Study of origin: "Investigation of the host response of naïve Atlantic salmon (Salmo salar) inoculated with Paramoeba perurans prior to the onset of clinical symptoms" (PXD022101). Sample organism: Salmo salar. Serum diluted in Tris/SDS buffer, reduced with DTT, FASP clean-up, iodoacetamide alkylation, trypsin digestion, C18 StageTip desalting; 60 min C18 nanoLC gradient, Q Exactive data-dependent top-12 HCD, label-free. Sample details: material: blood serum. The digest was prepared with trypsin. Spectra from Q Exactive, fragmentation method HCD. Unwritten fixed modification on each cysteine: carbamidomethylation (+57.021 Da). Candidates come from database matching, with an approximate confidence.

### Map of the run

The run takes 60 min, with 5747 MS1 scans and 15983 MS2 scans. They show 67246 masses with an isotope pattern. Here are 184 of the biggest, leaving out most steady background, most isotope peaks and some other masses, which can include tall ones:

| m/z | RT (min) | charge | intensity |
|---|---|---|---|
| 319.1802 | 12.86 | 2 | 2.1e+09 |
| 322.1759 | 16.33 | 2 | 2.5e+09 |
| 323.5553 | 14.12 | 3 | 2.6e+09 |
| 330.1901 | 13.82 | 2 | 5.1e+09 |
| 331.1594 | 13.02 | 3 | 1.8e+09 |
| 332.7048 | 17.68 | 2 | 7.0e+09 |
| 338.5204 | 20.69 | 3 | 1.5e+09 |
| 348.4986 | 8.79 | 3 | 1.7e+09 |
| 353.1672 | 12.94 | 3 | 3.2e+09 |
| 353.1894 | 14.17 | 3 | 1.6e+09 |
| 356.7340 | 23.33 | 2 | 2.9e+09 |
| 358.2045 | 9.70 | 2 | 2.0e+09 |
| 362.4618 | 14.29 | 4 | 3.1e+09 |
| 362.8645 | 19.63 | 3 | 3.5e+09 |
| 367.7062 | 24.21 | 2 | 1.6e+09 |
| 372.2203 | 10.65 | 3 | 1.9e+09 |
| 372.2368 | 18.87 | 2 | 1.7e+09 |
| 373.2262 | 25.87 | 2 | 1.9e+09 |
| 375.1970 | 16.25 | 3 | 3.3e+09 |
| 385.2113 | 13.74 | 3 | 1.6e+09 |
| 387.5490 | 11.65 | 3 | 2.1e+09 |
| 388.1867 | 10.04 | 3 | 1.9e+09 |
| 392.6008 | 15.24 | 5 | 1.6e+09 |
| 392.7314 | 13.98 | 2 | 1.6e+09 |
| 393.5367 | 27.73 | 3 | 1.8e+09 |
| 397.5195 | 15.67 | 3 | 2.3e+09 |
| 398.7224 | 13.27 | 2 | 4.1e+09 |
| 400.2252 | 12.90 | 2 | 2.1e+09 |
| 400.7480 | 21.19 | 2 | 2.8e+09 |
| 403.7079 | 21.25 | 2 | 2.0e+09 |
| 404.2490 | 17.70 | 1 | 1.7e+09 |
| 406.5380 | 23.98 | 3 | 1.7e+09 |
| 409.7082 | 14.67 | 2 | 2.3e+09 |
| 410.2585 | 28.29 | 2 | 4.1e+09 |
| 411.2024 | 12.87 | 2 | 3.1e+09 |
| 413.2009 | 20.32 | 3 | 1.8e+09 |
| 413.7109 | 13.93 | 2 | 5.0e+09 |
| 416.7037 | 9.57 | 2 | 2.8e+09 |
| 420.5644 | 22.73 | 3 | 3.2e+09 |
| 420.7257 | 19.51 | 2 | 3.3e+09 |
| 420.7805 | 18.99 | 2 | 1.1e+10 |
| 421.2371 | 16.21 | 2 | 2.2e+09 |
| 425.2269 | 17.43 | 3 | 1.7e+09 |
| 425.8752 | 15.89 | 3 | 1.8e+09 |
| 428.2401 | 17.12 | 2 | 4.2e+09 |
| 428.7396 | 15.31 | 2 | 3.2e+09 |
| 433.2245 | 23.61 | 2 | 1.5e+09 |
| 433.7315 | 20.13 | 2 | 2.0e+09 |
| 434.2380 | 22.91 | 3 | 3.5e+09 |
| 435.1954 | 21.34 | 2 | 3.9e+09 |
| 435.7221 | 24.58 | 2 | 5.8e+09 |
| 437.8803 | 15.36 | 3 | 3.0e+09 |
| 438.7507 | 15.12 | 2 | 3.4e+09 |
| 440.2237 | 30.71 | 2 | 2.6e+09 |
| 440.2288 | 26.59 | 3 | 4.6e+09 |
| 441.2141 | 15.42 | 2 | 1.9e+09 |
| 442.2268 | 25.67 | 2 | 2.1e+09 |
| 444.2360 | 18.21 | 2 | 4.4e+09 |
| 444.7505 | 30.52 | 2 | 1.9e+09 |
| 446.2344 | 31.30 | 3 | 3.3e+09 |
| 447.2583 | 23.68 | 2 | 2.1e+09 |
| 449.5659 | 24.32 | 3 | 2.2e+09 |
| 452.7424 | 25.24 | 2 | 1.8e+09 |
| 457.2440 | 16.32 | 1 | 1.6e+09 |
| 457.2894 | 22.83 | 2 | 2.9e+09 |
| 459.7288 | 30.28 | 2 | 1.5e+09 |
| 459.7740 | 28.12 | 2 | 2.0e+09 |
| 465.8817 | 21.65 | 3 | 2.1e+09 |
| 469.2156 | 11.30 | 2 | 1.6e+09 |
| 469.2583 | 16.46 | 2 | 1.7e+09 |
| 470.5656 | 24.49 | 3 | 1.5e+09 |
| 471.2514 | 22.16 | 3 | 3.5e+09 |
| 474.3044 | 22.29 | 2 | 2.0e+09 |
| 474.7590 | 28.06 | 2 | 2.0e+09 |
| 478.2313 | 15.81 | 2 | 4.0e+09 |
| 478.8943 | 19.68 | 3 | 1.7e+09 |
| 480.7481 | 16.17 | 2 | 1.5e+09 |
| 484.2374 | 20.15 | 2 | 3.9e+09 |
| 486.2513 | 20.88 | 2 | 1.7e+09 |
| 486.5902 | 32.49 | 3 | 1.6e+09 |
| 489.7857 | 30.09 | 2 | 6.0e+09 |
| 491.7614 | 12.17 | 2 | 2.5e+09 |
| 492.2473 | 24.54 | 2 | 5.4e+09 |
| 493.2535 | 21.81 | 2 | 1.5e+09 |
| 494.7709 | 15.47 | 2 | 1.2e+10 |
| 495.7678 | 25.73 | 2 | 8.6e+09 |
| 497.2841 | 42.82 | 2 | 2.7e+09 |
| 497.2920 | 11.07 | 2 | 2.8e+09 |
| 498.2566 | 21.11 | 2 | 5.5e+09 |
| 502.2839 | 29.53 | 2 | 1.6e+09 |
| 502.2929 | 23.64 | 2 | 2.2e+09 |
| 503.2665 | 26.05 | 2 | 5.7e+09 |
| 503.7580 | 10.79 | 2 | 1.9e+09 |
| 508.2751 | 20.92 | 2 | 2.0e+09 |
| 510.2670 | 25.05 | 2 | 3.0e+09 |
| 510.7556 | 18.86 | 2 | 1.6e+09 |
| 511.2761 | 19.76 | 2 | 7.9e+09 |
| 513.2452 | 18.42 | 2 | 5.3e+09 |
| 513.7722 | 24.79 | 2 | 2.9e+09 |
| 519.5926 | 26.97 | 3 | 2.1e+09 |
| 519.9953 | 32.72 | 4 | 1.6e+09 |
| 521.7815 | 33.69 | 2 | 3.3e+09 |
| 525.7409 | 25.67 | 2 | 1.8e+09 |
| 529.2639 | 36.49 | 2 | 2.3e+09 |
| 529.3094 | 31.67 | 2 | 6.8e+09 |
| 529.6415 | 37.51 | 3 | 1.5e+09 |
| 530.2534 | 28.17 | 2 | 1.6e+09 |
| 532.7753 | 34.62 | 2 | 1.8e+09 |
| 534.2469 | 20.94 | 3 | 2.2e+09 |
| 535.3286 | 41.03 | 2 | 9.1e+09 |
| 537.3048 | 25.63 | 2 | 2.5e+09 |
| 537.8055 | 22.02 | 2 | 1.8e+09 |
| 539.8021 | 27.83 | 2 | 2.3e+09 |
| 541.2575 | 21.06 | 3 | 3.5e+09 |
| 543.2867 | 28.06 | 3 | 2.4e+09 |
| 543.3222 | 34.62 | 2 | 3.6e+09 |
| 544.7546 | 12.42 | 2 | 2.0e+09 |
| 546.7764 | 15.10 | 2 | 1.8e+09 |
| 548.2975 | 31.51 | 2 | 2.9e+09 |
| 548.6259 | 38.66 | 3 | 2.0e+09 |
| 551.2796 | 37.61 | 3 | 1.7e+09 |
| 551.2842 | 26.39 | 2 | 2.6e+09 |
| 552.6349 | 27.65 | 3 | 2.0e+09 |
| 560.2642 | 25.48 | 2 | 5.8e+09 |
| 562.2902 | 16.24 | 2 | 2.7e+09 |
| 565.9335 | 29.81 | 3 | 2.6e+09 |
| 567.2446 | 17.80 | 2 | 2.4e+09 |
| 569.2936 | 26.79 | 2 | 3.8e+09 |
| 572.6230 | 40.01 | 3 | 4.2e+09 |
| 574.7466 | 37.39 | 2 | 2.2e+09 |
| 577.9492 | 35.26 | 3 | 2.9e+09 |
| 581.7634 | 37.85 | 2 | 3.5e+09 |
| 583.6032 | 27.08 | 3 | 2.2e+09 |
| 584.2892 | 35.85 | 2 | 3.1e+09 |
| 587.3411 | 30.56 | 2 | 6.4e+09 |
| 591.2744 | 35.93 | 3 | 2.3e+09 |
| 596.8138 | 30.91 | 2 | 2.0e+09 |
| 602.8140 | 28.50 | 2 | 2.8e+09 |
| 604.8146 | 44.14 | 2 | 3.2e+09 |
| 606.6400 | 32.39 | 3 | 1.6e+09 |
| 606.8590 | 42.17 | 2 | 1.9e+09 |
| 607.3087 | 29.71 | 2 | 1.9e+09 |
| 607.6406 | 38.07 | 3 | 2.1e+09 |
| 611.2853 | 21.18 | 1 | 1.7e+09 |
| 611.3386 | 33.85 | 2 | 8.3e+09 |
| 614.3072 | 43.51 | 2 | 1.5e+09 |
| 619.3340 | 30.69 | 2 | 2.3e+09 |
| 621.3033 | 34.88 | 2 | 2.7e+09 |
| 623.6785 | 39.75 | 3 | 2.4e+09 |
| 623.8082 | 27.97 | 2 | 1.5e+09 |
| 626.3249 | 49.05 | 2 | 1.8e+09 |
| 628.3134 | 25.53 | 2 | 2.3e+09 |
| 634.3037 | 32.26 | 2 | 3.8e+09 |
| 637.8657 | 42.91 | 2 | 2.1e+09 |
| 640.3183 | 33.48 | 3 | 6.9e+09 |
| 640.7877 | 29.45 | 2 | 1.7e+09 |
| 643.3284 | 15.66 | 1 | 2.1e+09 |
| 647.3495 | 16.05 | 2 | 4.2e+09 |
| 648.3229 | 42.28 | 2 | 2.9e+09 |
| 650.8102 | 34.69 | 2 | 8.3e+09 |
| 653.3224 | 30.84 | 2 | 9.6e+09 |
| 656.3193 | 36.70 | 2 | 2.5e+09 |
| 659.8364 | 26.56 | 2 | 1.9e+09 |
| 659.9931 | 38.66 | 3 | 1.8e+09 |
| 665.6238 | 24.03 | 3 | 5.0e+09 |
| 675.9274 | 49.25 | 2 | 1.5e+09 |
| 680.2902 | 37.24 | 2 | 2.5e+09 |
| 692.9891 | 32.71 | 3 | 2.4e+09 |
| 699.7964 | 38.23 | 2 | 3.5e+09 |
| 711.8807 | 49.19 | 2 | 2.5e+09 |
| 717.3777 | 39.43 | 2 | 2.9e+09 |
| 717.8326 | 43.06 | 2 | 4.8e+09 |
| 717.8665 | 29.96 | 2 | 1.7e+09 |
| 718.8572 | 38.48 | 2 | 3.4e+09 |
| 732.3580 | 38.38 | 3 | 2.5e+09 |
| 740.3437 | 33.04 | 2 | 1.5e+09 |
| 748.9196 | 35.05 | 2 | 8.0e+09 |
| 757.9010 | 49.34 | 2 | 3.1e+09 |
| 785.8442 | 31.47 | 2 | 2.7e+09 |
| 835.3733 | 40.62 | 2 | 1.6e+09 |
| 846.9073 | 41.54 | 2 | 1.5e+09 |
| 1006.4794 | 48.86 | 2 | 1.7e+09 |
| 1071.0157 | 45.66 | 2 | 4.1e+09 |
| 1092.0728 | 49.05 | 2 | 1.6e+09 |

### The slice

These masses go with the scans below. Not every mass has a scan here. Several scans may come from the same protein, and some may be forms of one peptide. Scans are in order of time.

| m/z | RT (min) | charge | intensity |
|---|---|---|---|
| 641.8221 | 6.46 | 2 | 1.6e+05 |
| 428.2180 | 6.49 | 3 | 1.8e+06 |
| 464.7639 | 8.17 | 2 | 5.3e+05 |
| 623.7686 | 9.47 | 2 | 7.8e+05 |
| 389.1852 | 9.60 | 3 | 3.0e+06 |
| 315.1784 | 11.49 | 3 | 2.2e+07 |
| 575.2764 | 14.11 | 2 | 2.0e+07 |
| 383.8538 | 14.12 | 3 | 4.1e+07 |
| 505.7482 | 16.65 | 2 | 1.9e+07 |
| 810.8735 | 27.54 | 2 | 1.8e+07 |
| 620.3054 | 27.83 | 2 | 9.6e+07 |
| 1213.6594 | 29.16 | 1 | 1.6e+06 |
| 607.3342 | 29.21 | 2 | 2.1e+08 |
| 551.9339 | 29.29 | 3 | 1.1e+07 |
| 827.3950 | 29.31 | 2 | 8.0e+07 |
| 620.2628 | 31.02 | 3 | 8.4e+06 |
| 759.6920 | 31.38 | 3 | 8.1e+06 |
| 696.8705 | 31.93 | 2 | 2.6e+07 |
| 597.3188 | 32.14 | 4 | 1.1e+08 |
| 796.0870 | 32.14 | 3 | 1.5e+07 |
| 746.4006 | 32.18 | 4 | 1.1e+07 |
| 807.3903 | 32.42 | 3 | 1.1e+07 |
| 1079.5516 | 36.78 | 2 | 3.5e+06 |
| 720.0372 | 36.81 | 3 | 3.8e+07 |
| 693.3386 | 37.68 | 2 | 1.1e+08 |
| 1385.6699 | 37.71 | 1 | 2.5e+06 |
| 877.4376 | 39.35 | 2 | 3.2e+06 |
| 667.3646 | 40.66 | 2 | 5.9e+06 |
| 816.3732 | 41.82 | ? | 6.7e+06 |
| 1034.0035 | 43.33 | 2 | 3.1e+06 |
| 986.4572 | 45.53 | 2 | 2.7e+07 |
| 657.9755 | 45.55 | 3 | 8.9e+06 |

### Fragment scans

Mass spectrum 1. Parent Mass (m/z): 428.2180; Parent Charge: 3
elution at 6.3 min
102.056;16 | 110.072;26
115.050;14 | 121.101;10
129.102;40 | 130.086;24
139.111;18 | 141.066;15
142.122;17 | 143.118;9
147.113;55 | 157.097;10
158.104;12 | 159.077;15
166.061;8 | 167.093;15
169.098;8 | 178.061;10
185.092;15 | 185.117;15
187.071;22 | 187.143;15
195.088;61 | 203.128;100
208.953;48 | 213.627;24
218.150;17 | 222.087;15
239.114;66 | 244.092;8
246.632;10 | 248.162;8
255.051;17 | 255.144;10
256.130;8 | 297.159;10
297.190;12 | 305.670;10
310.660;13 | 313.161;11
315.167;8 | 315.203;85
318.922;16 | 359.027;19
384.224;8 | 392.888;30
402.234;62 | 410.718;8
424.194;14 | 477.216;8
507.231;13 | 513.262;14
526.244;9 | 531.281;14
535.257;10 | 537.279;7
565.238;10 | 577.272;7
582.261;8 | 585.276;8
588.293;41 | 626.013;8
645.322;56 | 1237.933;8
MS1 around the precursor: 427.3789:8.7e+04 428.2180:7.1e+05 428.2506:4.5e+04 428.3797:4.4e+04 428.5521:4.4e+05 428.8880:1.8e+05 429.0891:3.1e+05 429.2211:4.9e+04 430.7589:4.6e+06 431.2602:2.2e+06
Potential peptides:
  ITHGQTGGESPAK (confidence 99%)
Protein: Fibronectin (LOC100380696, A0ABM3D8R4)
Marked peaks: 147.11 [y1], 218.15 [y2], 315.20 [y3], 158.10 [y3^2+], 402.23 [y4], 531.28 [y5], 588.29 [y6], 645.32 [y7], 585.28 [y12^2+], 537.28 [b5], 129.10 [y1-18], 130.09 [y1-17], 297.19 [y3-18], 384.22 [y4-18], 513.26 [y5-18], 526.24 [y11-17^2+], 310.66 [b6-18^2+], 187.14 [a2], 244.09 [int GGE], 256.13 [int SPA], 424.19 [int THGQ], 102.06 [Imm-E], 110.07 [Imm-H]

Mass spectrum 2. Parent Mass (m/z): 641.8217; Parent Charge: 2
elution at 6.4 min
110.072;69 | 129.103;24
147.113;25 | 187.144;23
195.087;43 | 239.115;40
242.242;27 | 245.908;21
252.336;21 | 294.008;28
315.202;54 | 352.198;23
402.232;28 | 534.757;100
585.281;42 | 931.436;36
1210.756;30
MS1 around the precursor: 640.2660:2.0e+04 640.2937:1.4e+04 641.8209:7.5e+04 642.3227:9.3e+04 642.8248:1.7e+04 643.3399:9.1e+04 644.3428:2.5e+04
Same neutral mass as scan 1, at another charge and at about the same time. The peaks in common include scan 1's y1, y3, y4 and y12^2+.
Potential peptides:
  ITHGQTGGESPAK (confidence 99%)
Protein: Fibronectin (LOC100380696, A0ABM3D8R4)
Marked peaks: 147.11 [y1], 315.20 [y3], 402.23 [y4], 534.76 [y11^2+], 585.28 [y12^2+], 352.20 [b3], 129.10 [y1-18], 187.14 [a2], 195.09 [int HG], 239.12 [int TH], 110.07 [Imm-H]

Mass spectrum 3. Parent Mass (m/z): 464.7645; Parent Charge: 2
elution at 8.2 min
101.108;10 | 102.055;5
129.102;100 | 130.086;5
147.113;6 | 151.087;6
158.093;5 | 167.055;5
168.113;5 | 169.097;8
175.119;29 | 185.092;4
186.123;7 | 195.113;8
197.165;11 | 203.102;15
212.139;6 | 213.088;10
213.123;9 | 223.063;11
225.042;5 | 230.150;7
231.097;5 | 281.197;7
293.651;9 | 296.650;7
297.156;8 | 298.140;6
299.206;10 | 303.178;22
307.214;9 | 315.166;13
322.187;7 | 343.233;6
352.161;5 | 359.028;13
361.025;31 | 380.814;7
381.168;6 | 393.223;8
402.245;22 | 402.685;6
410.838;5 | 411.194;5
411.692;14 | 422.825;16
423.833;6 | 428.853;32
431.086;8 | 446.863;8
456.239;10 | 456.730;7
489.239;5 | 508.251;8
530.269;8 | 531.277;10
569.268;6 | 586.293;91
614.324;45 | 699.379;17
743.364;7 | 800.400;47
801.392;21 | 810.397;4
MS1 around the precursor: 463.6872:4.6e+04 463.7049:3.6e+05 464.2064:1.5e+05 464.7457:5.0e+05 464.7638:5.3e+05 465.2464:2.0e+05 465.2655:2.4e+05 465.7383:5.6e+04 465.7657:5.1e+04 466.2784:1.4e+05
Potential peptides:
  KTIPGEQR (confidence 99%)
Protein: Fibronectin (LOC100380696, A0ABM3D8R4)
Marked peaks: 175.12 [y1], 303.18 [y2], 489.24 [y4], 586.29 [y5], 293.65 [y5^2+], 699.38 [y6], 230.15 [b2], 343.23 [b3], 158.09 [y1-17], 569.27 [y5-17], 212.14 [b2-18], 213.12 [b2-17], 101.11 [a1], 102.06 [Imm-E]
Probably co-isolated: KGEPDVQR (2+, m/z 464.75): 186.12 [b2], 315.17 [b3], 402.25 [y3], 614.32 [y5], 743.36 [y6]

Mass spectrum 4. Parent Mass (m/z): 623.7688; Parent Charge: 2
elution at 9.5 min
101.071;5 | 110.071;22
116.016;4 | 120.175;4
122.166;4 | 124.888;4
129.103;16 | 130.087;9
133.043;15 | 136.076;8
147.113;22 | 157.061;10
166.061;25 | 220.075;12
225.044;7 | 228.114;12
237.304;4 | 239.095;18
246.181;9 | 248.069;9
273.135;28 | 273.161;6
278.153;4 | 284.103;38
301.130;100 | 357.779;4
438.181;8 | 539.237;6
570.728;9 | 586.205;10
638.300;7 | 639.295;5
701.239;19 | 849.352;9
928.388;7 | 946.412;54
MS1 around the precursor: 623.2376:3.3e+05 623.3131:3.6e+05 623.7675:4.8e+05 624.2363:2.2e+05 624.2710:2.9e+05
Potential peptides:
  YHPGSNDDDVK (confidence 90%)
Protein: Fibronectin (LOC100380696, A0ABM3D8R4)
Marked peaks: 147.11 [y1], 246.18 [y2], 849.35 [y8], 946.41 [y9], 301.13 [b2], 129.10 [y1-18], 130.09 [y1-17], 928.39 [y9-18], 273.14 [a2], 110.07 [Imm-H], 136.08 [Imm-Y]

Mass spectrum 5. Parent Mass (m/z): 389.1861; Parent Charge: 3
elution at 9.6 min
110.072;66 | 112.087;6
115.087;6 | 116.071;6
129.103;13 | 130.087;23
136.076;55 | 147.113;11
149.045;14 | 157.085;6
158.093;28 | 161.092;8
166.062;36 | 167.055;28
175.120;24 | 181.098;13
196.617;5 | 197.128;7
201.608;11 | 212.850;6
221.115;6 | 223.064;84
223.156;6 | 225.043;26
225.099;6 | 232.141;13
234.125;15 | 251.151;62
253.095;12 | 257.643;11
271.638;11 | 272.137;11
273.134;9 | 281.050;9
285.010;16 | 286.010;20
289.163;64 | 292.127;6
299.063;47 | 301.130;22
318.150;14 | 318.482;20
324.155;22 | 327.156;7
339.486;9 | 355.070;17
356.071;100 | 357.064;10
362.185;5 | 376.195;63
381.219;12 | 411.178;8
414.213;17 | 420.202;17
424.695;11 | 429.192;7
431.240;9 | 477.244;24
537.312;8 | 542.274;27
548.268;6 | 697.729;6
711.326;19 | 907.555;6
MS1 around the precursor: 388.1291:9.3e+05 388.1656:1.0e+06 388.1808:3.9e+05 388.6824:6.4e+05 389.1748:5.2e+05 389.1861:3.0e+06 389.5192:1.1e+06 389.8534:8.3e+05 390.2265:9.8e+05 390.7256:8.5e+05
Potential peptides:
  IHYQM(ox)TSGGR (confidence 99%)
Protein: Fibronectin (LOC100380696, A0ABM3D8R4)
Marked peaks: 175.12 [y1], 232.14 [y2], 289.16 [y3], 376.20 [y4], 477.24 [y5], 251.15 [b2], 414.21 [b3], 542.27 [b4], 271.64 [b4^2+], 158.09 [y1-17], 272.14 [y3-17], 223.16 [a2], 429.19 [int HYQ], 110.07 [Imm-H], 112.09 [Imm-R-17], 136.08 [Imm-Y]

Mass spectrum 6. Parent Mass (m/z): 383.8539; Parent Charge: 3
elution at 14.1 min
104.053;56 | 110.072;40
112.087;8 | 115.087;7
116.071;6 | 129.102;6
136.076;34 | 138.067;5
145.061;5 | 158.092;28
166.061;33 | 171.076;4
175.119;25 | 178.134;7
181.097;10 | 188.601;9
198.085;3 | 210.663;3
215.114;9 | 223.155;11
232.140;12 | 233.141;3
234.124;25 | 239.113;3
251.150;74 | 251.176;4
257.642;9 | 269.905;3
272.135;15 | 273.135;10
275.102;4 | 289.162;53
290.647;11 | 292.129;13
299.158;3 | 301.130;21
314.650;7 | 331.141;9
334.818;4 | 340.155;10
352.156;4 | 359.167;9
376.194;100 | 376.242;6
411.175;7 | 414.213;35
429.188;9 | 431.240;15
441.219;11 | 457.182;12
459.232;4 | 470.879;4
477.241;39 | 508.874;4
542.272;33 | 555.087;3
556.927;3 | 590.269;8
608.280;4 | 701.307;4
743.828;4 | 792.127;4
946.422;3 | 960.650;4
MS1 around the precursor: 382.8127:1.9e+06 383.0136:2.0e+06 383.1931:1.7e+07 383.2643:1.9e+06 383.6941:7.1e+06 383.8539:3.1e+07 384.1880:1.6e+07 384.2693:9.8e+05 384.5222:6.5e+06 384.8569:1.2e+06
Relative to scan 5, this peptide measures about 16.00 Da lighter. Shared peaks include that scan's b2, b3, b4, y1, y2, y3, y4 and y5.
Potential peptides:
  IHYQMTSGGR (confidence 99%)
Protein: Fibronectin (LOC100380696, A0ABM3D8R4)
Marked peaks: 175.12 [y1], 232.14 [y2], 289.16 [y3], 376.19 [y4], 188.60 [y4^2+], 477.24 [y5], 608.28 [y6], 251.15 [b2], 414.21 [b3], 542.27 [b4], 158.09 [y1-17], 215.11 [y2-17], 272.14 [y3-17], 359.17 [y4-17], 459.23 [y5-18], 590.27 [y6-18], 233.14 [b2-18], 223.16 [a2], 145.06 [int SG], 273.14 [int HY-28], 292.13 [int YQ], 301.13 [int HY], 429.19 [int HYQ], 104.05 [Imm-M], 110.07 [Imm-H], 112.09 [Imm-R-17], 136.08 [Imm-Y]

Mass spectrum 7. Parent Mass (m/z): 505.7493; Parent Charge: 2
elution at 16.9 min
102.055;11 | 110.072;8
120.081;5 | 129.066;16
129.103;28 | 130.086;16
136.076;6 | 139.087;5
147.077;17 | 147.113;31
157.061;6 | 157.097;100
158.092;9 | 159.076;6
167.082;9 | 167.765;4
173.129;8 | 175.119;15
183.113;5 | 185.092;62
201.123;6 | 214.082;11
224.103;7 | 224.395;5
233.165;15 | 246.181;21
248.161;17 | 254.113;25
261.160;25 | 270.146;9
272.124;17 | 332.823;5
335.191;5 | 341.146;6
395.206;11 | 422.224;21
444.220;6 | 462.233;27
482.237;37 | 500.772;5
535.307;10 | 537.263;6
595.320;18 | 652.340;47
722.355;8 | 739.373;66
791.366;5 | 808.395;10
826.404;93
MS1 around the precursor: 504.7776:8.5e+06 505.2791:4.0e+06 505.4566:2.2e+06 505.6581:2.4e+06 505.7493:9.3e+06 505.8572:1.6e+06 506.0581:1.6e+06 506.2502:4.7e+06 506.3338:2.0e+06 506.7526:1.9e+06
Potential peptides:
  SPSSGLSGYR (confidence 99%)
Protein: Fibronectin (LOC100380696, A0ABM3D8R4)
Marked peaks: 175.12 [y1], 395.21 [y3], 482.24 [y4], 595.32 [y5], 652.34 [y6], 739.37 [y7], 826.40 [y8], 462.23 [y9^2+], 185.09 [b2], 272.12 [b3], 158.09 [y1-17], 808.40 [y8-18], 167.08 [b2-18], 254.11 [b3-18], 341.15 [b4-18], 157.10 [a2], 173.13 [int LS-28], 183.11 [int LS-18], 201.12 [int LS], 136.08 [Imm-Y]

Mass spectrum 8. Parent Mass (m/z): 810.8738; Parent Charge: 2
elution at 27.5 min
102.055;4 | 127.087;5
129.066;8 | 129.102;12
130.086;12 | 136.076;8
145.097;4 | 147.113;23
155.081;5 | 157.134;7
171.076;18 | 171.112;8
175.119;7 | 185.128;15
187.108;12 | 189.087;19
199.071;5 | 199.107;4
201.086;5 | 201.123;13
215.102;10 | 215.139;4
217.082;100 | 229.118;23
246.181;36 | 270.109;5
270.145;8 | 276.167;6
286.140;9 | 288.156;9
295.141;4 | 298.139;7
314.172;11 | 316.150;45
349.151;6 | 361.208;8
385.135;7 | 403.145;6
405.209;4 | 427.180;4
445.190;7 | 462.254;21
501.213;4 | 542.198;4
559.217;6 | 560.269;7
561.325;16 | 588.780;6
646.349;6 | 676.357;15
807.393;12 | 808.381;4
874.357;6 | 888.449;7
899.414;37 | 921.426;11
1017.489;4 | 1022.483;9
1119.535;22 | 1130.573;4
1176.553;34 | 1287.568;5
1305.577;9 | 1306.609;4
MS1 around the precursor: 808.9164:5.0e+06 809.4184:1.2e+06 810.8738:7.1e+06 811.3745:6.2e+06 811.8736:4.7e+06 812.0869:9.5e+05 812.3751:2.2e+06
Potential peptides:
  TDVEGPTNMDVTDVK (confidence 99%)
Protein: Fibronectin (LOC100380696, A0ABM3D8R4)
Marked peaks: 147.11 [y1], 246.18 [y2], 361.21 [y3], 462.25 [y4], 561.33 [y5], 676.36 [y6], 807.39 [y7], 921.43 [y8], 1022.48 [y9], 1119.54 [y10], 560.27 [y10^2+], 1176.55 [y11], 588.78 [y11^2+], 217.08 [b2], 316.15 [b3], 445.19 [b4], 129.10 [y1-18], 130.09 [y1-17], 199.07 [b2-18], 298.14 [b3-18], 427.18 [b4-18], 189.09 [a2], 288.16 [a3], 127.09 [int GP-28], 155.08 [int GP], 171.11 [int PT-28], 187.11 [int DV-28], 199.11 [int PT], 201.12 [int VT], 215.10 [int DV], 229.12 [int VE], 286.14 [int VEG], 559.22 [int PTNMD], 102.06 [Imm-E]

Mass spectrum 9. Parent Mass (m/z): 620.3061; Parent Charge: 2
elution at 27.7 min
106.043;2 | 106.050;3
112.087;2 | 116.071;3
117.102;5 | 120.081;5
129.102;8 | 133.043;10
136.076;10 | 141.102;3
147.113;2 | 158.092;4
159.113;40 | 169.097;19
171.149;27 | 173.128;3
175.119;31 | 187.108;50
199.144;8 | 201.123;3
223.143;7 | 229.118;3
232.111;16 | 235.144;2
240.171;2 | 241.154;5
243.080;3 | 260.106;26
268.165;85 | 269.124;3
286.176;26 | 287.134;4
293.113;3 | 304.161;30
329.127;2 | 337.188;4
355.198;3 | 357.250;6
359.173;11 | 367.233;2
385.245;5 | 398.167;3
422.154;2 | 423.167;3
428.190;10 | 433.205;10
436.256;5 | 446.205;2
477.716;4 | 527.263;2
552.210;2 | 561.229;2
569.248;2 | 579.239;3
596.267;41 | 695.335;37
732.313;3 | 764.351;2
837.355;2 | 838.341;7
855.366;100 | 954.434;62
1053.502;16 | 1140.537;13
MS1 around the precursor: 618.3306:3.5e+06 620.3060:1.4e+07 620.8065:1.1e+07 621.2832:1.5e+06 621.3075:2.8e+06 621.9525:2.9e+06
Potential peptides:
  VSVVCVYEER (confidence 99%)
Protein: Fibronectin (LOC100380696, A0ABM3D8R4)
Marked peaks: 175.12 [y1], 304.16 [y2], 433.21 [y3], 596.27 [y4], 695.34 [y5], 855.37 [y6], 428.19 [y6^2+], 954.43 [y7], 477.72 [y7^2+], 1053.50 [y8], 1140.54 [y9], 187.11 [b2], 286.18 [b3], 385.25 [b4], 158.09 [y1-17], 287.13 [y2-17], 579.24 [y4-17], 837.36 [y6-18], 838.34 [y6-17], 169.10 [b2-18], 268.17 [b3-18], 367.23 [b4-18], 159.11 [a2], 357.25 [a4], 171.15 [int VV-28], 199.14 [int VV], 232.11 [int VC-28], 260.11 [int VC], 293.11 [int YE], 359.17 [int VVC], 422.15 [int YEE], 423.17 [int CVY], 446.21 [int SVVC], 552.21 [int CVYE], 112.09 [Imm-R-17], 133.04 [Imm-C(cam)], 136.08 [Imm-Y]

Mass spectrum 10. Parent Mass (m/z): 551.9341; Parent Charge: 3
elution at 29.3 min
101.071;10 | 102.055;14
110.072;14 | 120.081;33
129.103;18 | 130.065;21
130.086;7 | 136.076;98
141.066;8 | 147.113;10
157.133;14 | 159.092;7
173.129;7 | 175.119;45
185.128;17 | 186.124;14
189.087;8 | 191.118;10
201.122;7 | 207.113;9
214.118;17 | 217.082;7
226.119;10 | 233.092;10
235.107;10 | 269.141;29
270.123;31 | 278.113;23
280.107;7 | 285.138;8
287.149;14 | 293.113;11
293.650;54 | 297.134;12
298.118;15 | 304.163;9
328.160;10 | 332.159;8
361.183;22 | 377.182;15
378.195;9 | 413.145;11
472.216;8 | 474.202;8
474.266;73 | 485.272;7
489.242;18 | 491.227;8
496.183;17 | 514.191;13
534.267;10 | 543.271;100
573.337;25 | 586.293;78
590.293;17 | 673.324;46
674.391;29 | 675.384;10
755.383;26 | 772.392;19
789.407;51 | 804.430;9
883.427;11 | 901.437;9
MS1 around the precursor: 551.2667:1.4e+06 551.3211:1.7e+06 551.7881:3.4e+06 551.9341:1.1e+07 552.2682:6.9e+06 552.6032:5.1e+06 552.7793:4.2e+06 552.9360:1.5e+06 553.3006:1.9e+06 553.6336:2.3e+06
Potential peptides:
  YNVNVYEVSPQGER (confidence 99%)
Protein: Fibronectin (LOC100380696, A0ABM3D8R4)
Marked peaks: 175.12 [y1], 304.16 [y2], 361.18 [y3], 489.24 [y4], 586.29 [y5], 293.65 [y5^2+], 673.32 [y6], 772.39 [y7], 901.44 [y8], 278.11 [b2], 377.18 [b3], 491.23 [b4], 590.29 [b5], 472.22 [y4-17], 285.14 [y5-17^2+], 328.16 [y6-18^2+], 883.43 [y8-18], 474.20 [b4-17], 186.12 [int NV-28], 214.12 [int NV], 226.12 [int PQ], 293.11 [int YE], 101.07 [Imm-Q], 102.06 [Imm-E], 136.08 [Imm-Y]

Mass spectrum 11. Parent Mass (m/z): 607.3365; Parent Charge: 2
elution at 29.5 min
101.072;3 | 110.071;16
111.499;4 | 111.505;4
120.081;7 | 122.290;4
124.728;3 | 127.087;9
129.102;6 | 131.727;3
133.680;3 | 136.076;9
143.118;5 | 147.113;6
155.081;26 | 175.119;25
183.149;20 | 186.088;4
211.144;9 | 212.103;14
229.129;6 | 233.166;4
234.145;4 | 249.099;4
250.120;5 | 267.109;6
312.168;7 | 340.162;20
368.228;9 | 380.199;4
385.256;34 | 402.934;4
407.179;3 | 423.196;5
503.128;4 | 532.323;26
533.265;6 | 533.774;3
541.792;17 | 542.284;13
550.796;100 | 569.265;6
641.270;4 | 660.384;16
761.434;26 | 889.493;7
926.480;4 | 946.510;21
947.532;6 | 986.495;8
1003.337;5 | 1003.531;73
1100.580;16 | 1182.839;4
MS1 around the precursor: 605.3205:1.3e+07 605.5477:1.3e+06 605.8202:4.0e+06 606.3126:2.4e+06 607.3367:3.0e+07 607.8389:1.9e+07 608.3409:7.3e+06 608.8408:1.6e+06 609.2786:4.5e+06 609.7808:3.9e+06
Potential peptides:
  IPGGQTQFPLR (confidence 99%)
Protein: Fibronectin (LOC100380696, A0ABM3D8R4)
Marked peaks: 175.12 [y1], 385.26 [y3], 532.32 [y4], 660.38 [y5], 761.43 [y6], 889.49 [y7], 946.51 [y8], 1003.53 [y9], 1100.58 [y10], 550.80 [y10^2+], 211.14 [b2], 926.48 [b9], 368.23 [y3-17], 541.79 [y10-18^2+], 542.28 [y10-17^2+], 183.15 [a2], 127.09 [int PG-28], 155.08 [int PG], 186.09 [int GQ], 212.10 [int PGG], 340.16 [int PGGQ], 569.27 [int PGGQTQ], 101.07 [Imm-Q], 120.08 [Imm-F]

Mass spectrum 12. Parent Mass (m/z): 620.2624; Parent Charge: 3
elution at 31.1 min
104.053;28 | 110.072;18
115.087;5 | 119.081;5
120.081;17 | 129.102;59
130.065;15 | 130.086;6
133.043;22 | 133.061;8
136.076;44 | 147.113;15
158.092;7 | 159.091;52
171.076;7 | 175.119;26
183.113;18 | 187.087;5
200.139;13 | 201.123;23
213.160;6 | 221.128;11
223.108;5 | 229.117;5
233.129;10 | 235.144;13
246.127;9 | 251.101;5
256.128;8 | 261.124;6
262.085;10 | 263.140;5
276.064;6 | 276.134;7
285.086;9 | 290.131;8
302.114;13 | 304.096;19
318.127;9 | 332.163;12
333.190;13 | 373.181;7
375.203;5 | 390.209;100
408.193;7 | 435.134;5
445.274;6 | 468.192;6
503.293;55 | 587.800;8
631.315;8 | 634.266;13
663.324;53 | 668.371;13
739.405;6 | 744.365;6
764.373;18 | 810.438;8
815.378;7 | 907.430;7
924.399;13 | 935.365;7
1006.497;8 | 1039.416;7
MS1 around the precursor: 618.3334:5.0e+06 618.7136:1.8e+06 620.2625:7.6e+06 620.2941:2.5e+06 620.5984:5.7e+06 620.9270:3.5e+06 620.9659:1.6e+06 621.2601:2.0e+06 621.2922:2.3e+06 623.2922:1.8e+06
Potential peptides:
  AKDGMMWDCTCIGSAR (confidence 99%)
Protein: Fibronectin (LOC100380696, A0ABM3D8R4)
Marked peaks: 175.12 [y1], 333.19 [y3], 390.21 [y4], 503.29 [y5], 663.32 [y6], 332.16 [y6^2+], 764.37 [y7], 924.40 [y8], 1039.42 [y9], 200.14 [b2], 634.27 [b6], 935.37 [b8], 468.19 [b8^2+], 158.09 [y1-17], 373.18 [y4-17], 183.11 [b2-17], 262.09 [int CT], 276.06 [int DC], 290.13 [int MW-28], 302.11 [int WD], 304.10 [int DGM], 318.13 [int MW], 435.13 [int DGMM], 104.05 [Imm-M], 133.04 [Imm-C(cam)], 159.09 [Imm-W]

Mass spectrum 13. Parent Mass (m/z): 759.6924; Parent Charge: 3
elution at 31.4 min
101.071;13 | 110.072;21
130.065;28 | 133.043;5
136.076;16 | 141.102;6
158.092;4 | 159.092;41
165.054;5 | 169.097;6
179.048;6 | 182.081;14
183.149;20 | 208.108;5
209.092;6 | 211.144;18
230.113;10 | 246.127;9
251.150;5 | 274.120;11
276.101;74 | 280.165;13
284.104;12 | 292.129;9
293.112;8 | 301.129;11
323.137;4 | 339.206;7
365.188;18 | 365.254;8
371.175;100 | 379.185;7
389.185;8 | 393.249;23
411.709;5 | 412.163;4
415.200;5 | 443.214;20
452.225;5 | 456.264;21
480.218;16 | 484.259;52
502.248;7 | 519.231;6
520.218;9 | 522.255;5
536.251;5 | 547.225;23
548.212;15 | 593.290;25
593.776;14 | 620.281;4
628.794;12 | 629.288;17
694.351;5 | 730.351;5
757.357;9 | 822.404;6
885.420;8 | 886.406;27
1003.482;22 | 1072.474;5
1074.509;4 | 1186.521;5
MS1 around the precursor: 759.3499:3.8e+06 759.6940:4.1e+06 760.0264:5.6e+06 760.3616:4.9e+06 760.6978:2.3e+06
Potential peptides:
  QPDSHPIQWNAPASSHITQY (confidence 60%)
Protein: Fibronectin (LOC100380696, A0ABM3D8R4), if the peptide is right
Marked peaks: 182.08 [y1], 1003.48 [y9], 502.25 [y9^2+], 1074.51 [y10], 452.23 [b8^2+], 292.13 [y2-18], 293.11 [y2-17], 730.35 [y6-18], 208.11 [b2-18], 209.09 [b2-17], 323.14 [b3-18], 547.23 [b5-18], 548.21 [b5-17], 274.12 [b5-18^2+], 757.36 [b7-18], 379.19 [b7-18^2+], 885.42 [b8-18], 886.41 [b8-17], 443.21 [b8-18^2+], 1072.47 [b9-17], 536.25 [b9-18^2+], 1186.52 [b10-17], 593.78 [b10-17^2+], 628.79 [b11-18^2+], 629.29 [b11-17^2+], 101.07 [a1], 480.22 [int PASSH], 110.07 [Imm-H], 136.08 [Imm-Y], 159.09 [Imm-W]

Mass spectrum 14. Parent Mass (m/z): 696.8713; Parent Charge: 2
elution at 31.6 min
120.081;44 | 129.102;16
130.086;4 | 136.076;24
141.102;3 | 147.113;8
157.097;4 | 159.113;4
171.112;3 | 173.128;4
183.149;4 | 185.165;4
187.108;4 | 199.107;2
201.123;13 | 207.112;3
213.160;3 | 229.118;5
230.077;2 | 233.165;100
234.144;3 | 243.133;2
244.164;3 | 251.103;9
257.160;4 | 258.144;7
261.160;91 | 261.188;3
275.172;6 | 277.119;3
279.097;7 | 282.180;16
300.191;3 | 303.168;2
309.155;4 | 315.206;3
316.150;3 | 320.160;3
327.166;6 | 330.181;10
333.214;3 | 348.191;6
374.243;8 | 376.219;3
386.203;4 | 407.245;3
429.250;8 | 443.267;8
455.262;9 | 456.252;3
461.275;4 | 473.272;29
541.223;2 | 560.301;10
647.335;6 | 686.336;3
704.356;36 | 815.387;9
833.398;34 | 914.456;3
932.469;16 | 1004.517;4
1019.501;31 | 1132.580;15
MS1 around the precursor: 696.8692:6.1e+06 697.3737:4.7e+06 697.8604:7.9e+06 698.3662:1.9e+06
Potential peptides:
  LFLSVEGSSPTQK (confidence 99%)
Protein: Fibronectin (LOC100380696, A0ABM3D8R4)
Marked peaks: 147.11 [y1], 275.17 [y2], 376.22 [y3], 473.27 [y4], 560.30 [y5], 647.34 [y6], 704.36 [y7], 833.40 [y8], 932.47 [y9], 1019.50 [y10], 1132.58 [y11], 261.16 [b2], 374.24 [b3], 461.28 [b4], 129.10 [y1-18], 130.09 [y1-17], 257.16 [y2-18], 258.14 [y2-17], 455.26 [y4-18], 815.39 [y8-18], 914.46 [y9-18], 443.27 [b4-18], 233.17 [a2], 159.11 [int SV-28], 171.11 [int PT-28], 173.13 [int LS-28], 187.11 [int SV], 199.11 [int PT], 201.12 [int LS], 229.12 [int VE], 282.18 [int LSV-18], 300.19 [int LSV], 309.16 [int PTQ-18], 316.15 [int SVE], 327.17 [int PTQ], 330.18 [int FLS-18], 348.19 [int FLS], 120.08 [Imm-F]

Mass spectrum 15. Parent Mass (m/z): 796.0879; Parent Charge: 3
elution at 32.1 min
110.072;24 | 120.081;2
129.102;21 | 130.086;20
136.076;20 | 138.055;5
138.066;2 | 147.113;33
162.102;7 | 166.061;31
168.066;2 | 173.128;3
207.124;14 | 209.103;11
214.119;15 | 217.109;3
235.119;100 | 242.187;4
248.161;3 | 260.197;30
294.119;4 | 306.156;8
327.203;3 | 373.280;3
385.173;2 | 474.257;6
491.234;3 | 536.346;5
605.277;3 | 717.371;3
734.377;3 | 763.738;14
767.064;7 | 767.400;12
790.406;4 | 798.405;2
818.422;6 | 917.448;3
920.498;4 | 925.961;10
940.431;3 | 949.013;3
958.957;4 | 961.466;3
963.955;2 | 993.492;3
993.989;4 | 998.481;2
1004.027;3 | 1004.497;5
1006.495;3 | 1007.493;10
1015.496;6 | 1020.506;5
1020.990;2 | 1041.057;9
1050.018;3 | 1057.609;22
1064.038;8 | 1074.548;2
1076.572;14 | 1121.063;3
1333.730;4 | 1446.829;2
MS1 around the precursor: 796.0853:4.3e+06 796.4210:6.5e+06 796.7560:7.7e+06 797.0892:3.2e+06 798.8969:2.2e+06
Potential peptides:
  PHAGQNYATISGLRPGTEYIIK (confidence 99%)
Protein: Fibronectin (LOC100380696, A0ABM3D8R4)
Marked peaks: 147.11 [y1], 260.20 [y2], 373.28 [y3], 536.35 [y4], 920.50 [y8], 1446.83 [y13], 1041.06 [y19^2+], 1076.57 [y20^2+], 763.74 [y21^3+], 235.12 [b2], 306.16 [b3], 491.23 [b5], 605.28 [b6], 940.43 [b9], 925.96 [b18^2+], 1007.49 [b19^2+], 1064.04 [b20^2+], 129.10 [y1-18], 130.09 [y1-17], 242.19 [y2-18], 1004.03 [y18-17^2+], 217.11 [b2-18], 917.45 [b18-17^2+], 998.48 [b19-18^2+], 207.12 [a2], 790.41 [precursor-17^3+], 209.10 [int HA], 385.17 [int PGTE], 110.07 [Imm-H], 136.08 [Imm-Y]

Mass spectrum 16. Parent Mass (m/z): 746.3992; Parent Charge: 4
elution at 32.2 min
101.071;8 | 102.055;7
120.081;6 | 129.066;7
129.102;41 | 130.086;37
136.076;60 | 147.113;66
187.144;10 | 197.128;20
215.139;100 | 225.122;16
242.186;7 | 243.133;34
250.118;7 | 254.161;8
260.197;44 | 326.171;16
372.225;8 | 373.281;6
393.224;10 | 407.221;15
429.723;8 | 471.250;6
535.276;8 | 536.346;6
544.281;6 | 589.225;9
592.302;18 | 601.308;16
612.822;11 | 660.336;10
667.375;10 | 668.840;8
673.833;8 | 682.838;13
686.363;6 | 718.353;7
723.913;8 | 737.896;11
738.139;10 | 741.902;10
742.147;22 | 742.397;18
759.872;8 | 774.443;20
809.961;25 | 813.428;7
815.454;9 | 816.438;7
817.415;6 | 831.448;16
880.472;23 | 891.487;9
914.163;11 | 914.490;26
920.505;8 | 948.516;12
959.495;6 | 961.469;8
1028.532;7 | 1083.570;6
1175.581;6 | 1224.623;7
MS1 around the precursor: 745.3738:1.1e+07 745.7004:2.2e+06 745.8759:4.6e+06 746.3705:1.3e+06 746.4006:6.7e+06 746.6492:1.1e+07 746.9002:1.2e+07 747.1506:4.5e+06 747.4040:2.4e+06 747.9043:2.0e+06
Against scan 15, the neutral mass is about 596.33 Da heavier. The peaks in common include scan 15's y1, y2, y3, y4 and y8. Shifted by that mass: that scan's b2 to 831.45 (b7 here).
Potential peptides:
  ELTPRPHAGQNYATISGLRPGTEYIIK (confidence 99%)
Protein: Fibronectin (LOC100380696, A0ABM3D8R4)
Marked peaks: 147.11 [y1], 260.20 [y2], 373.28 [y3], 187.14 [y3^2+], 536.35 [y4], 920.51 [y8], 667.38 [y12^2+], 723.91 [y13^2+], 774.44 [y14^2+], 809.96 [y15^2+], 891.49 [y16^2+], 948.52 [y17^2+], 880.47 [y24^3+], 914.16 [y25^3+], 243.13 [b2], 831.45 [b7], 959.50 [b9], 544.28 [b10^2+], 601.31 [b11^2+], 682.84 [b12^2+], 718.35 [b13^2+], 129.10 [y1-18], 130.09 [y1-17], 242.19 [y2-18], 225.12 [b2-18], 326.17 [b3-18], 813.43 [b7-18], 407.22 [b7-18^2+], 471.25 [b9-18^2+], 535.28 [b10-18^2+], 592.30 [b11-18^2+], 673.83 [b12-18^2+], 759.87 [b14-18^2+], 102.06 [a1], 215.14 [a2], 741.90 [precursor-18^4+], 742.15 [precursor-17^4+], 129.07 [int AG], 254.16 [int PR], 101.07 [Imm-Q], 136.08 [Imm-Y], 742.40 [precursor-17^4+ isotope], 914.49 [y25^3+ isotope]

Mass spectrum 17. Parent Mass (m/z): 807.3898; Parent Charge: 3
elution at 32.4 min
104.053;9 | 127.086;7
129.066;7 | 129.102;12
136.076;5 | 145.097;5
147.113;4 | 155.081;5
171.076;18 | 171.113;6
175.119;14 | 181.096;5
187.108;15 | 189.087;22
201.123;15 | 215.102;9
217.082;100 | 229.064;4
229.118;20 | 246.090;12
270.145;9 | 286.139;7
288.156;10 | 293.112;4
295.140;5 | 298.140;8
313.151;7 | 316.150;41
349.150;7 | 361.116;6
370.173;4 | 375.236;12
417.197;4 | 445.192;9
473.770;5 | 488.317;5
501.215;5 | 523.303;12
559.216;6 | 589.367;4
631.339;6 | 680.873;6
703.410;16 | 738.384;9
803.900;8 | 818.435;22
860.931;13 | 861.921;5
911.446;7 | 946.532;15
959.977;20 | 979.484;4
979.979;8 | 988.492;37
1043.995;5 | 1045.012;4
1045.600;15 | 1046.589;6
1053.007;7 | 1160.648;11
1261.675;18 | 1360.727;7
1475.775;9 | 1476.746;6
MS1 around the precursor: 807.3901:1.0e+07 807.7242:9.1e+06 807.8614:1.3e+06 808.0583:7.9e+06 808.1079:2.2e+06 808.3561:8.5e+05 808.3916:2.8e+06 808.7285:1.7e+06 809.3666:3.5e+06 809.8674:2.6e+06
Against scan 8, the neutral mass is about 799.41 Da heavier. Recurring here: scan 8's b2, b3 and b4. Moved by the same mass, divided by the ion's charge: scan 8's y1 to 946.53 (y8 here), y2 to 1045.60 (y9 here), y4 to 1261.68 (y11 here), y6 to 1475.78 (y13 here), y10^2+ to 959.98 (y17^2+ here).
Potential peptides:
  TDVEGPTNMDVTDVKDNTITVR (confidence 99%)
Protein: Fibronectin (LOC100380696, A0ABM3D8R4)
Marked peaks: 175.12 [y1], 375.24 [y3], 488.32 [y4], 589.37 [y5], 703.41 [y6], 818.44 [y7], 946.53 [y8], 473.77 [y8^2+], 1045.60 [y9], 523.30 [y9^2+], 1261.68 [y11], 631.34 [y11^2+], 680.87 [y12^2+], 1475.78 [y13], 738.38 [y13^2+], 803.90 [y14^2+], 860.93 [y15^2+], 911.45 [y16^2+], 959.98 [y17^2+], 988.49 [y18^2+], 1053.01 [y19^2+], 217.08 [b2], 316.15 [b3], 445.19 [b4], 979.48 [y18-18^2+], 979.98 [y18-17^2+], 298.14 [b3-18], 189.09 [a2], 288.16 [a3], 417.20 [a4], 127.09 [int GP-28], 155.08 [int GP], 187.11 [int DV-28], 201.12 [int VT], 215.10 [int DV], 229.12 [int VE], 246.09 [int NM], 286.14 [int VEG], 295.14 [int PTN-18], 313.15 [int PTN], 361.12 [int NMD], 370.17 [int GPTN], 559.22 [int PTNMD], 104.05 [Imm-M]

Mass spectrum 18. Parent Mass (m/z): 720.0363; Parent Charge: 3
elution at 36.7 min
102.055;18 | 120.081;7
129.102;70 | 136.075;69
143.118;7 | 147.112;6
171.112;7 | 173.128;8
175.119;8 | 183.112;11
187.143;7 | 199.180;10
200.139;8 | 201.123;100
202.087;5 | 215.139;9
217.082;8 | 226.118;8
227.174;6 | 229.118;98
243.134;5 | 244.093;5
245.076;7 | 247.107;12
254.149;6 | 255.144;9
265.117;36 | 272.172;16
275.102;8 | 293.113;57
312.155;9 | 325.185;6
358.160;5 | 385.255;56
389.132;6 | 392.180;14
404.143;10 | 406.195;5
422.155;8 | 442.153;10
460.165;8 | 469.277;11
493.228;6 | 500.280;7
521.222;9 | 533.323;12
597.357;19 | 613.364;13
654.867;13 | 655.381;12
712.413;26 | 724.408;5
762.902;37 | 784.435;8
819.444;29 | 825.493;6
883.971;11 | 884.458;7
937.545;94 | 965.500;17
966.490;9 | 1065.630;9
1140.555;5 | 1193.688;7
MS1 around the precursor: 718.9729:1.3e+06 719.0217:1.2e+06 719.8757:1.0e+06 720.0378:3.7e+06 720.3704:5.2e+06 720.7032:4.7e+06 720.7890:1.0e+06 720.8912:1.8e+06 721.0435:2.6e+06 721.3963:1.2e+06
Potential peptides:
  VEYELSEDGAKPQVLDLPR (confidence 99%)
Protein: Fibronectin (LOC100380696, A0ABM3D8R4)
Marked peaks: 175.12 [y1], 272.17 [y2], 385.26 [y3], 500.28 [y4], 613.36 [y5], 937.55 [y8], 469.28 [y8^2+], 1065.63 [y9], 533.32 [y9^2+], 1193.69 [y11], 597.36 [y11^2+], 654.87 [y12^2+], 762.90 [y14^2+], 819.44 [y15^2+], 883.97 [y16^2+], 965.50 [y17^2+], 229.12 [b2], 392.18 [b3], 521.22 [b4], 255.14 [y2-17], 201.12 [a2], 493.23 [a4], 200.14 [int AK], 215.14 [int EL-28], 217.08 [int SE], 226.12 [int PQ], 243.13 [int EL], 244.09 [int DGA], 245.08 [int ED], 265.12 [int EY-28], 275.10 [int EY-18], 293.11 [int EY], 325.19 [int PQV], 389.13 [int SEDG], 404.14 [int EYE-18], 406.20 [int YEL], 422.16 [int EYE], 102.06 [Imm-E], 136.08 [Imm-Y]

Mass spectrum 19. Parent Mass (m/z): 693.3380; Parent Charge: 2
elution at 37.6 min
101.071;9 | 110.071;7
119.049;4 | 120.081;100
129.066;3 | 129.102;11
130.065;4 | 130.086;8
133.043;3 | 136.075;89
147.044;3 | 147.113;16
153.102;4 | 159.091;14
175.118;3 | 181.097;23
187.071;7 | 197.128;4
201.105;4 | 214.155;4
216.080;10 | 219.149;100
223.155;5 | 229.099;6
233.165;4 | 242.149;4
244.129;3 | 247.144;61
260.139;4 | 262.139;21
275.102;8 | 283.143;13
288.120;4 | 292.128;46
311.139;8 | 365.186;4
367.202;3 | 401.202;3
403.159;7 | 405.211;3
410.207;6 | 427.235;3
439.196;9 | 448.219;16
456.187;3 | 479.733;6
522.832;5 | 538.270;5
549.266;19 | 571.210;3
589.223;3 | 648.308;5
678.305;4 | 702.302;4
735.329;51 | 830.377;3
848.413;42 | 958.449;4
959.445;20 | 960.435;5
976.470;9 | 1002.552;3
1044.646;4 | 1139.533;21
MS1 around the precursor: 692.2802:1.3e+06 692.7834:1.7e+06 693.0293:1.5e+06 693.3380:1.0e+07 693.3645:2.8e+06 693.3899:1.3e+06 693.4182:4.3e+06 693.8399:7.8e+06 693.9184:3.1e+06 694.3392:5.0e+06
Potential peptides:
  VFYQIGETWDK (confidence 99%)
Protein: Fibronectin (LOC100380696, A0ABM3D8R4)
Marked peaks: 147.11 [y1], 262.14 [y2], 448.22 [y3], 549.27 [y4], 678.31 [y5], 735.33 [y6], 848.41 [y7], 976.47 [y8], 1139.53 [y9], 247.14 [b2], 410.21 [b3], 538.27 [b4], 129.10 [y1-18], 130.09 [y1-17], 244.13 [y2-18], 959.45 [y8-17], 479.73 [y8-18^2+], 219.15 [a2], 187.07 [int GE], 214.16 [int QI-28], 242.15 [int QI], 283.14 [int FY-28], 288.12 [int GET], 292.13 [int YQ], 311.14 [int FY], 401.20 [int IGET], 403.16 [int TWD], 405.21 [int YQI], 439.20 [int FYQ], 101.07 [Imm-Q], 120.08 [Imm-F], 136.08 [Imm-Y], 159.09 [Imm-W]

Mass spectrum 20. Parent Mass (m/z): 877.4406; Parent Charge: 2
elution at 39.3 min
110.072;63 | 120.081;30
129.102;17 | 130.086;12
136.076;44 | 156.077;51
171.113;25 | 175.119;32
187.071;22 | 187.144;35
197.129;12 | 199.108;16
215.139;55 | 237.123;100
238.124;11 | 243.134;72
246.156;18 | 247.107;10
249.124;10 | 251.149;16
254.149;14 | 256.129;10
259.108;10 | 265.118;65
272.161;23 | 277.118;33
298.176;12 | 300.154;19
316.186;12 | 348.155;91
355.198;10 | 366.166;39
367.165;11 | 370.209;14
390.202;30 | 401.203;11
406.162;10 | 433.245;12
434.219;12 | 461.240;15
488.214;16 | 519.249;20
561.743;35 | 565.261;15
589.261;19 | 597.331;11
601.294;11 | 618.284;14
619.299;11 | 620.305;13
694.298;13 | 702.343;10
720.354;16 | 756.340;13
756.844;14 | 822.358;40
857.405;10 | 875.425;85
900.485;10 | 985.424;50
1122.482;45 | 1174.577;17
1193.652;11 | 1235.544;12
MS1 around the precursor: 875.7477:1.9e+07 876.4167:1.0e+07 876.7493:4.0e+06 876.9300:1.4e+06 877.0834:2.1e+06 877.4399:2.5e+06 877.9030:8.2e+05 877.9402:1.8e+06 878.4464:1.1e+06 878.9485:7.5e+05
Potential peptides:
  TYTITGLEPGTSYTIH (confidence 85%)
Protein: Fibronectin (LOC100380696, A0ABM3D8R4)
Marked peaks: 156.08 [y1], 370.21 [y3], 620.31 [y5], 875.43 [y8], 1174.58 [y11], 265.12 [b2], 366.17 [b3], 251.15 [y2-18], 247.11 [b2-18], 348.16 [b3-18], 461.24 [b4-18], 237.12 [a2], 254.15 [int ITG-18], 256.13 [int PGT], 272.16 [int ITG], 298.18 [int TIT-18], 300.15 [int GLE], 316.19 [int TIT], 401.20 [int TGLE], 110.07 [Imm-H], 136.08 [Imm-Y]

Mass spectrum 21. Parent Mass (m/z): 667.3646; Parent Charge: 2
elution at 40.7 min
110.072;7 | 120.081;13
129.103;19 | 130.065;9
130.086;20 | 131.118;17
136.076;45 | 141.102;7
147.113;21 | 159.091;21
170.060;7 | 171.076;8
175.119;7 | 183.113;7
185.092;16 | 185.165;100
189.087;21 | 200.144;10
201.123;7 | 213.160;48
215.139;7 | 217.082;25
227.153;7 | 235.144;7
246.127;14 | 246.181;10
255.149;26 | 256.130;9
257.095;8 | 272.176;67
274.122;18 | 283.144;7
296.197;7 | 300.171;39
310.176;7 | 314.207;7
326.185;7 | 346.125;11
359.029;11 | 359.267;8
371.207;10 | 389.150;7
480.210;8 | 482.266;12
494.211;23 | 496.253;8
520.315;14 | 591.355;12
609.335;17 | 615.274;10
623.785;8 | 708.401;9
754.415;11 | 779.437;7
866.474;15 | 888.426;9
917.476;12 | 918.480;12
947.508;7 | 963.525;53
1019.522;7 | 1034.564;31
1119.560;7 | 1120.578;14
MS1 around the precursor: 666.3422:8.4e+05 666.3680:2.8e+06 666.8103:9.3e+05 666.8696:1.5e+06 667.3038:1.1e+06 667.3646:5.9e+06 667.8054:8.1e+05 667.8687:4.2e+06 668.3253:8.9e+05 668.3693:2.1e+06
Potential peptides:
  WLAPSAVITGYR (confidence 99%)
Protein: Fibronectin (LOC100380696, A0ABM3D8R4)
Marked peaks: 175.12 [y1], 496.25 [y4], 609.34 [y5], 708.40 [y6], 779.44 [y7], 866.47 [y8], 963.53 [y9], 482.27 [y9^2+], 1034.56 [y10], 300.17 [b2], 371.21 [b3], 272.18 [a2], 256.13 [int APS], 296.20 [int VIT-18], 314.21 [int VIT], 136.08 [Imm-Y], 159.09 [Imm-W]

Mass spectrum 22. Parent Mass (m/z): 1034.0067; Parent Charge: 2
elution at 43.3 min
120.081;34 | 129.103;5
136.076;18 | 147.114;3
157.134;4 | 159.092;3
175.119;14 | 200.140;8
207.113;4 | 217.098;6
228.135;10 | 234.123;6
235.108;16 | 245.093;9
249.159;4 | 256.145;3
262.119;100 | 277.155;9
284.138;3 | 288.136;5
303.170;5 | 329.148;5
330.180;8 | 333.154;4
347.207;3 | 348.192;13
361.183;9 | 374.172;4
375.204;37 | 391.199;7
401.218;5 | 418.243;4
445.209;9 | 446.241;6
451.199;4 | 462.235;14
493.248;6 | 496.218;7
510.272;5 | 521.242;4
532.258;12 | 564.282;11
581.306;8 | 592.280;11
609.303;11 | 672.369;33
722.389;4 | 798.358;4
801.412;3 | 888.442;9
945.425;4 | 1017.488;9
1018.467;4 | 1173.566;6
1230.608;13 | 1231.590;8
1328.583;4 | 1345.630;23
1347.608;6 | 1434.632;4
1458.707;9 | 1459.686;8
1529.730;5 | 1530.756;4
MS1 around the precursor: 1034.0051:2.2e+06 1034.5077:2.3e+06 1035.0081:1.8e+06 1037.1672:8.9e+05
Potential peptides:
  FNIYAIN(deam)GGVESEPLTGER (confidence 98%)
Protein: Fibronectin (LOC100380696, A0ABM3D8R4)
Marked peaks: 175.12 [y1], 361.18 [y3], 462.24 [y4], 672.37 [y6], 801.41 [y7], 888.44 [y8], 1017.49 [y9], 1173.57 [y11], 1230.61 [y12], 1345.63 [y13], 1458.71 [y14], 262.12 [b2], 375.20 [b3], 609.30 [b5], 722.39 [b6], 445.21 [y4-17], 245.09 [b2-17], 521.24 [b4-17], 592.28 [b5-17], 234.12 [a2], 347.21 [a3], 581.31 [a5], 200.14 [int NI-28], 207.11 [int YA-28], 228.14 [int NI], 235.11 [int YA], 249.16 [int IY-28], 277.16 [int IY], 329.15 [int N(deam)GGV], 348.19 [int IYA], 391.20 [int NIY], 120.08 [Imm-F], 136.08 [Imm-Y]

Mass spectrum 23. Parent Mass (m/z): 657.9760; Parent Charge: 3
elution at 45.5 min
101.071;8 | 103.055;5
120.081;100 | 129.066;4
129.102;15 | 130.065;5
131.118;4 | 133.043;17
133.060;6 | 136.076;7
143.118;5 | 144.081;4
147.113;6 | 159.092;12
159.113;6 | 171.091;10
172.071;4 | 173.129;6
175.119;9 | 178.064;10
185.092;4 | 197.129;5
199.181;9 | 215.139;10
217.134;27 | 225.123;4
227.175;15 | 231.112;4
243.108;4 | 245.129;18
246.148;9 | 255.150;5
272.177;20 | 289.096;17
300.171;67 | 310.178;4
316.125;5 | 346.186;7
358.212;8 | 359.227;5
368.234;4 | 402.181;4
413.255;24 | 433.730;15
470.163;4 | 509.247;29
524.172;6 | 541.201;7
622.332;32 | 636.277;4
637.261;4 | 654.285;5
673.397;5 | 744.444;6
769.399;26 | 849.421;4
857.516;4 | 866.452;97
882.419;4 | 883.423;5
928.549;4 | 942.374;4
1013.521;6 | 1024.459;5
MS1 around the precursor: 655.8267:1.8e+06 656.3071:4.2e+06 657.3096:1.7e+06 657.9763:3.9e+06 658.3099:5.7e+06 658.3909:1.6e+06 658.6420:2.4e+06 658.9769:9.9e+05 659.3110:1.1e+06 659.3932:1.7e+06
Potential peptides:
  GGNSNGALCQFPFLYNGR (confidence 90%)
Protein: Fibronectin (LOC100380696, A0ABM3D8R4)
Marked peaks: 175.12 [y1], 346.19 [y3], 509.25 [y4], 622.33 [y5], 769.40 [y6], 866.45 [y7], 433.73 [y7^2+], 1013.52 [y8], 316.13 [b4], 849.42 [y7-17], 470.16 [b6-17], 541.20 [b7-17], 654.29 [b8-17], 942.37 [b10-17], 129.07 [int GA], 172.07 [int GN], 217.13 [int FP-28], 243.11 [int NGA], 245.13 [int FP], 289.10 [int CQ], 358.21 [int PFL], 402.18 [int LCQ], 101.07 [Imm-Q], 120.08 [Imm-F], 133.04 [Imm-C(cam)], 136.08 [Imm-Y]

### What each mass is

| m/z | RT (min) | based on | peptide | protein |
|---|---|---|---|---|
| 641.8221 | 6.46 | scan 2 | ITHGQTGGESPAK | Fibronectin (A0ABM3D8R4) |
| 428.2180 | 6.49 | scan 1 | ITHGQTGGESPAK | Fibronectin (A0ABM3D8R4) |
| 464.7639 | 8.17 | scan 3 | KTIPGEQR | Fibronectin (A0ABM3D8R4) |
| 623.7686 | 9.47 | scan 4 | YHPGSNDDDVK | Fibronectin (A0ABM3D8R4) |
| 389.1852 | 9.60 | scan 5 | IHYQM(ox)TSGGR | Fibronectin (A0ABM3D8R4) |
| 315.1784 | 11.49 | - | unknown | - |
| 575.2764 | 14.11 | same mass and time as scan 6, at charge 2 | IHYQMTSGGR | Fibronectin (A0ABM3D8R4) |
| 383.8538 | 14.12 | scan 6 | IHYQMTSGGR | Fibronectin (A0ABM3D8R4) |
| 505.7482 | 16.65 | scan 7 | SPSSGLSGYR | Fibronectin (A0ABM3D8R4) |
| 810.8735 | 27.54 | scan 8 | TDVEGPTNMDVTDVK | Fibronectin (A0ABM3D8R4) |
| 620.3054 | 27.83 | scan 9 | VSVVCVYEER | Fibronectin (A0ABM3D8R4) |
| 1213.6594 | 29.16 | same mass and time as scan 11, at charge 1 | IPGGQTQFPLR | Fibronectin (A0ABM3D8R4) |
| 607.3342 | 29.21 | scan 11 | IPGGQTQFPLR | Fibronectin (A0ABM3D8R4) |
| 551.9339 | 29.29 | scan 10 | YNVNVYEVSPQGER | Fibronectin (A0ABM3D8R4) |
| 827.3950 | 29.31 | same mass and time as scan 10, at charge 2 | YNVNVYEVSPQGER | Fibronectin (A0ABM3D8R4) |
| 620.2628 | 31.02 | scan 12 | AKDGMMWDCTCIGSAR | Fibronectin (A0ABM3D8R4) |
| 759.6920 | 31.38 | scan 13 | QPDSHPIQWNAPASSHITQY (uncertain) | Fibronectin (A0ABM3D8R4), if the peptide is right |
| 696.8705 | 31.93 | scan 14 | LFLSVEGSSPTQK | Fibronectin (A0ABM3D8R4) |
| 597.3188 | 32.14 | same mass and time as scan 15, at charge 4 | PHAGQNYATISGLRPGTEYIIK | Fibronectin (A0ABM3D8R4) |
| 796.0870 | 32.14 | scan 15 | PHAGQNYATISGLRPGTEYIIK | Fibronectin (A0ABM3D8R4) |
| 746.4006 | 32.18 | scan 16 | ELTPRPHAGQNYATISGLRPGTEYIIK | Fibronectin (A0ABM3D8R4) |
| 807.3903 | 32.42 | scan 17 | TDVEGPTNMDVTDVKDNTITVR | Fibronectin (A0ABM3D8R4) |
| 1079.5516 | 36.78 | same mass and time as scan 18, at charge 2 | VEYELSEDGAKPQVLDLPR | Fibronectin (A0ABM3D8R4) |
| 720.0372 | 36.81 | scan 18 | VEYELSEDGAKPQVLDLPR | Fibronectin (A0ABM3D8R4) |
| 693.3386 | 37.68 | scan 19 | VFYQIGETWDK | Fibronectin (A0ABM3D8R4) |
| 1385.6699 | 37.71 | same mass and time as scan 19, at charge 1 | VFYQIGETWDK | Fibronectin (A0ABM3D8R4) |
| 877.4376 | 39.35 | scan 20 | TYTITGLEPGTSYTIH | Fibronectin (A0ABM3D8R4) |
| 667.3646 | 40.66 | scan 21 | WLAPSAVITGYR | Fibronectin (A0ABM3D8R4) |
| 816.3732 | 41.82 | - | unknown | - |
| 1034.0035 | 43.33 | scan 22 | FNIYAIN(deam)GGVESEPLTGER | Fibronectin (A0ABM3D8R4) |
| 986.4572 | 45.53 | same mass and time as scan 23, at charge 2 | GGNSNGALCQFPFLYNGR | Fibronectin (A0ABM3D8R4) |
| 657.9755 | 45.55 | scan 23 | GGNSNGALCQFPFLYNGR | Fibronectin (A0ABM3D8R4) |

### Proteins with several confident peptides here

- Scans 1, 2, 3, 4, 5, 6, 7, 8, 9, 10, 11, 12, 14, 15, 16, 17, 18, 19, 20, 21, 22 and 23: 20 peptides of Fibronectin (LOC100380696, A0ABM3D8R4). These scans cover residues 113-128, 421-438, 578-588, 759-777, 793-806, 984-1002, 1038-1050, 1052-1062, 1407-1417, 1441-1450, 1483-1504, 1584-1596, 1644-1665, 1849-1858, 1965-1988 and 2056-2082 of its 2492 residues. Scan 13 may belong here too.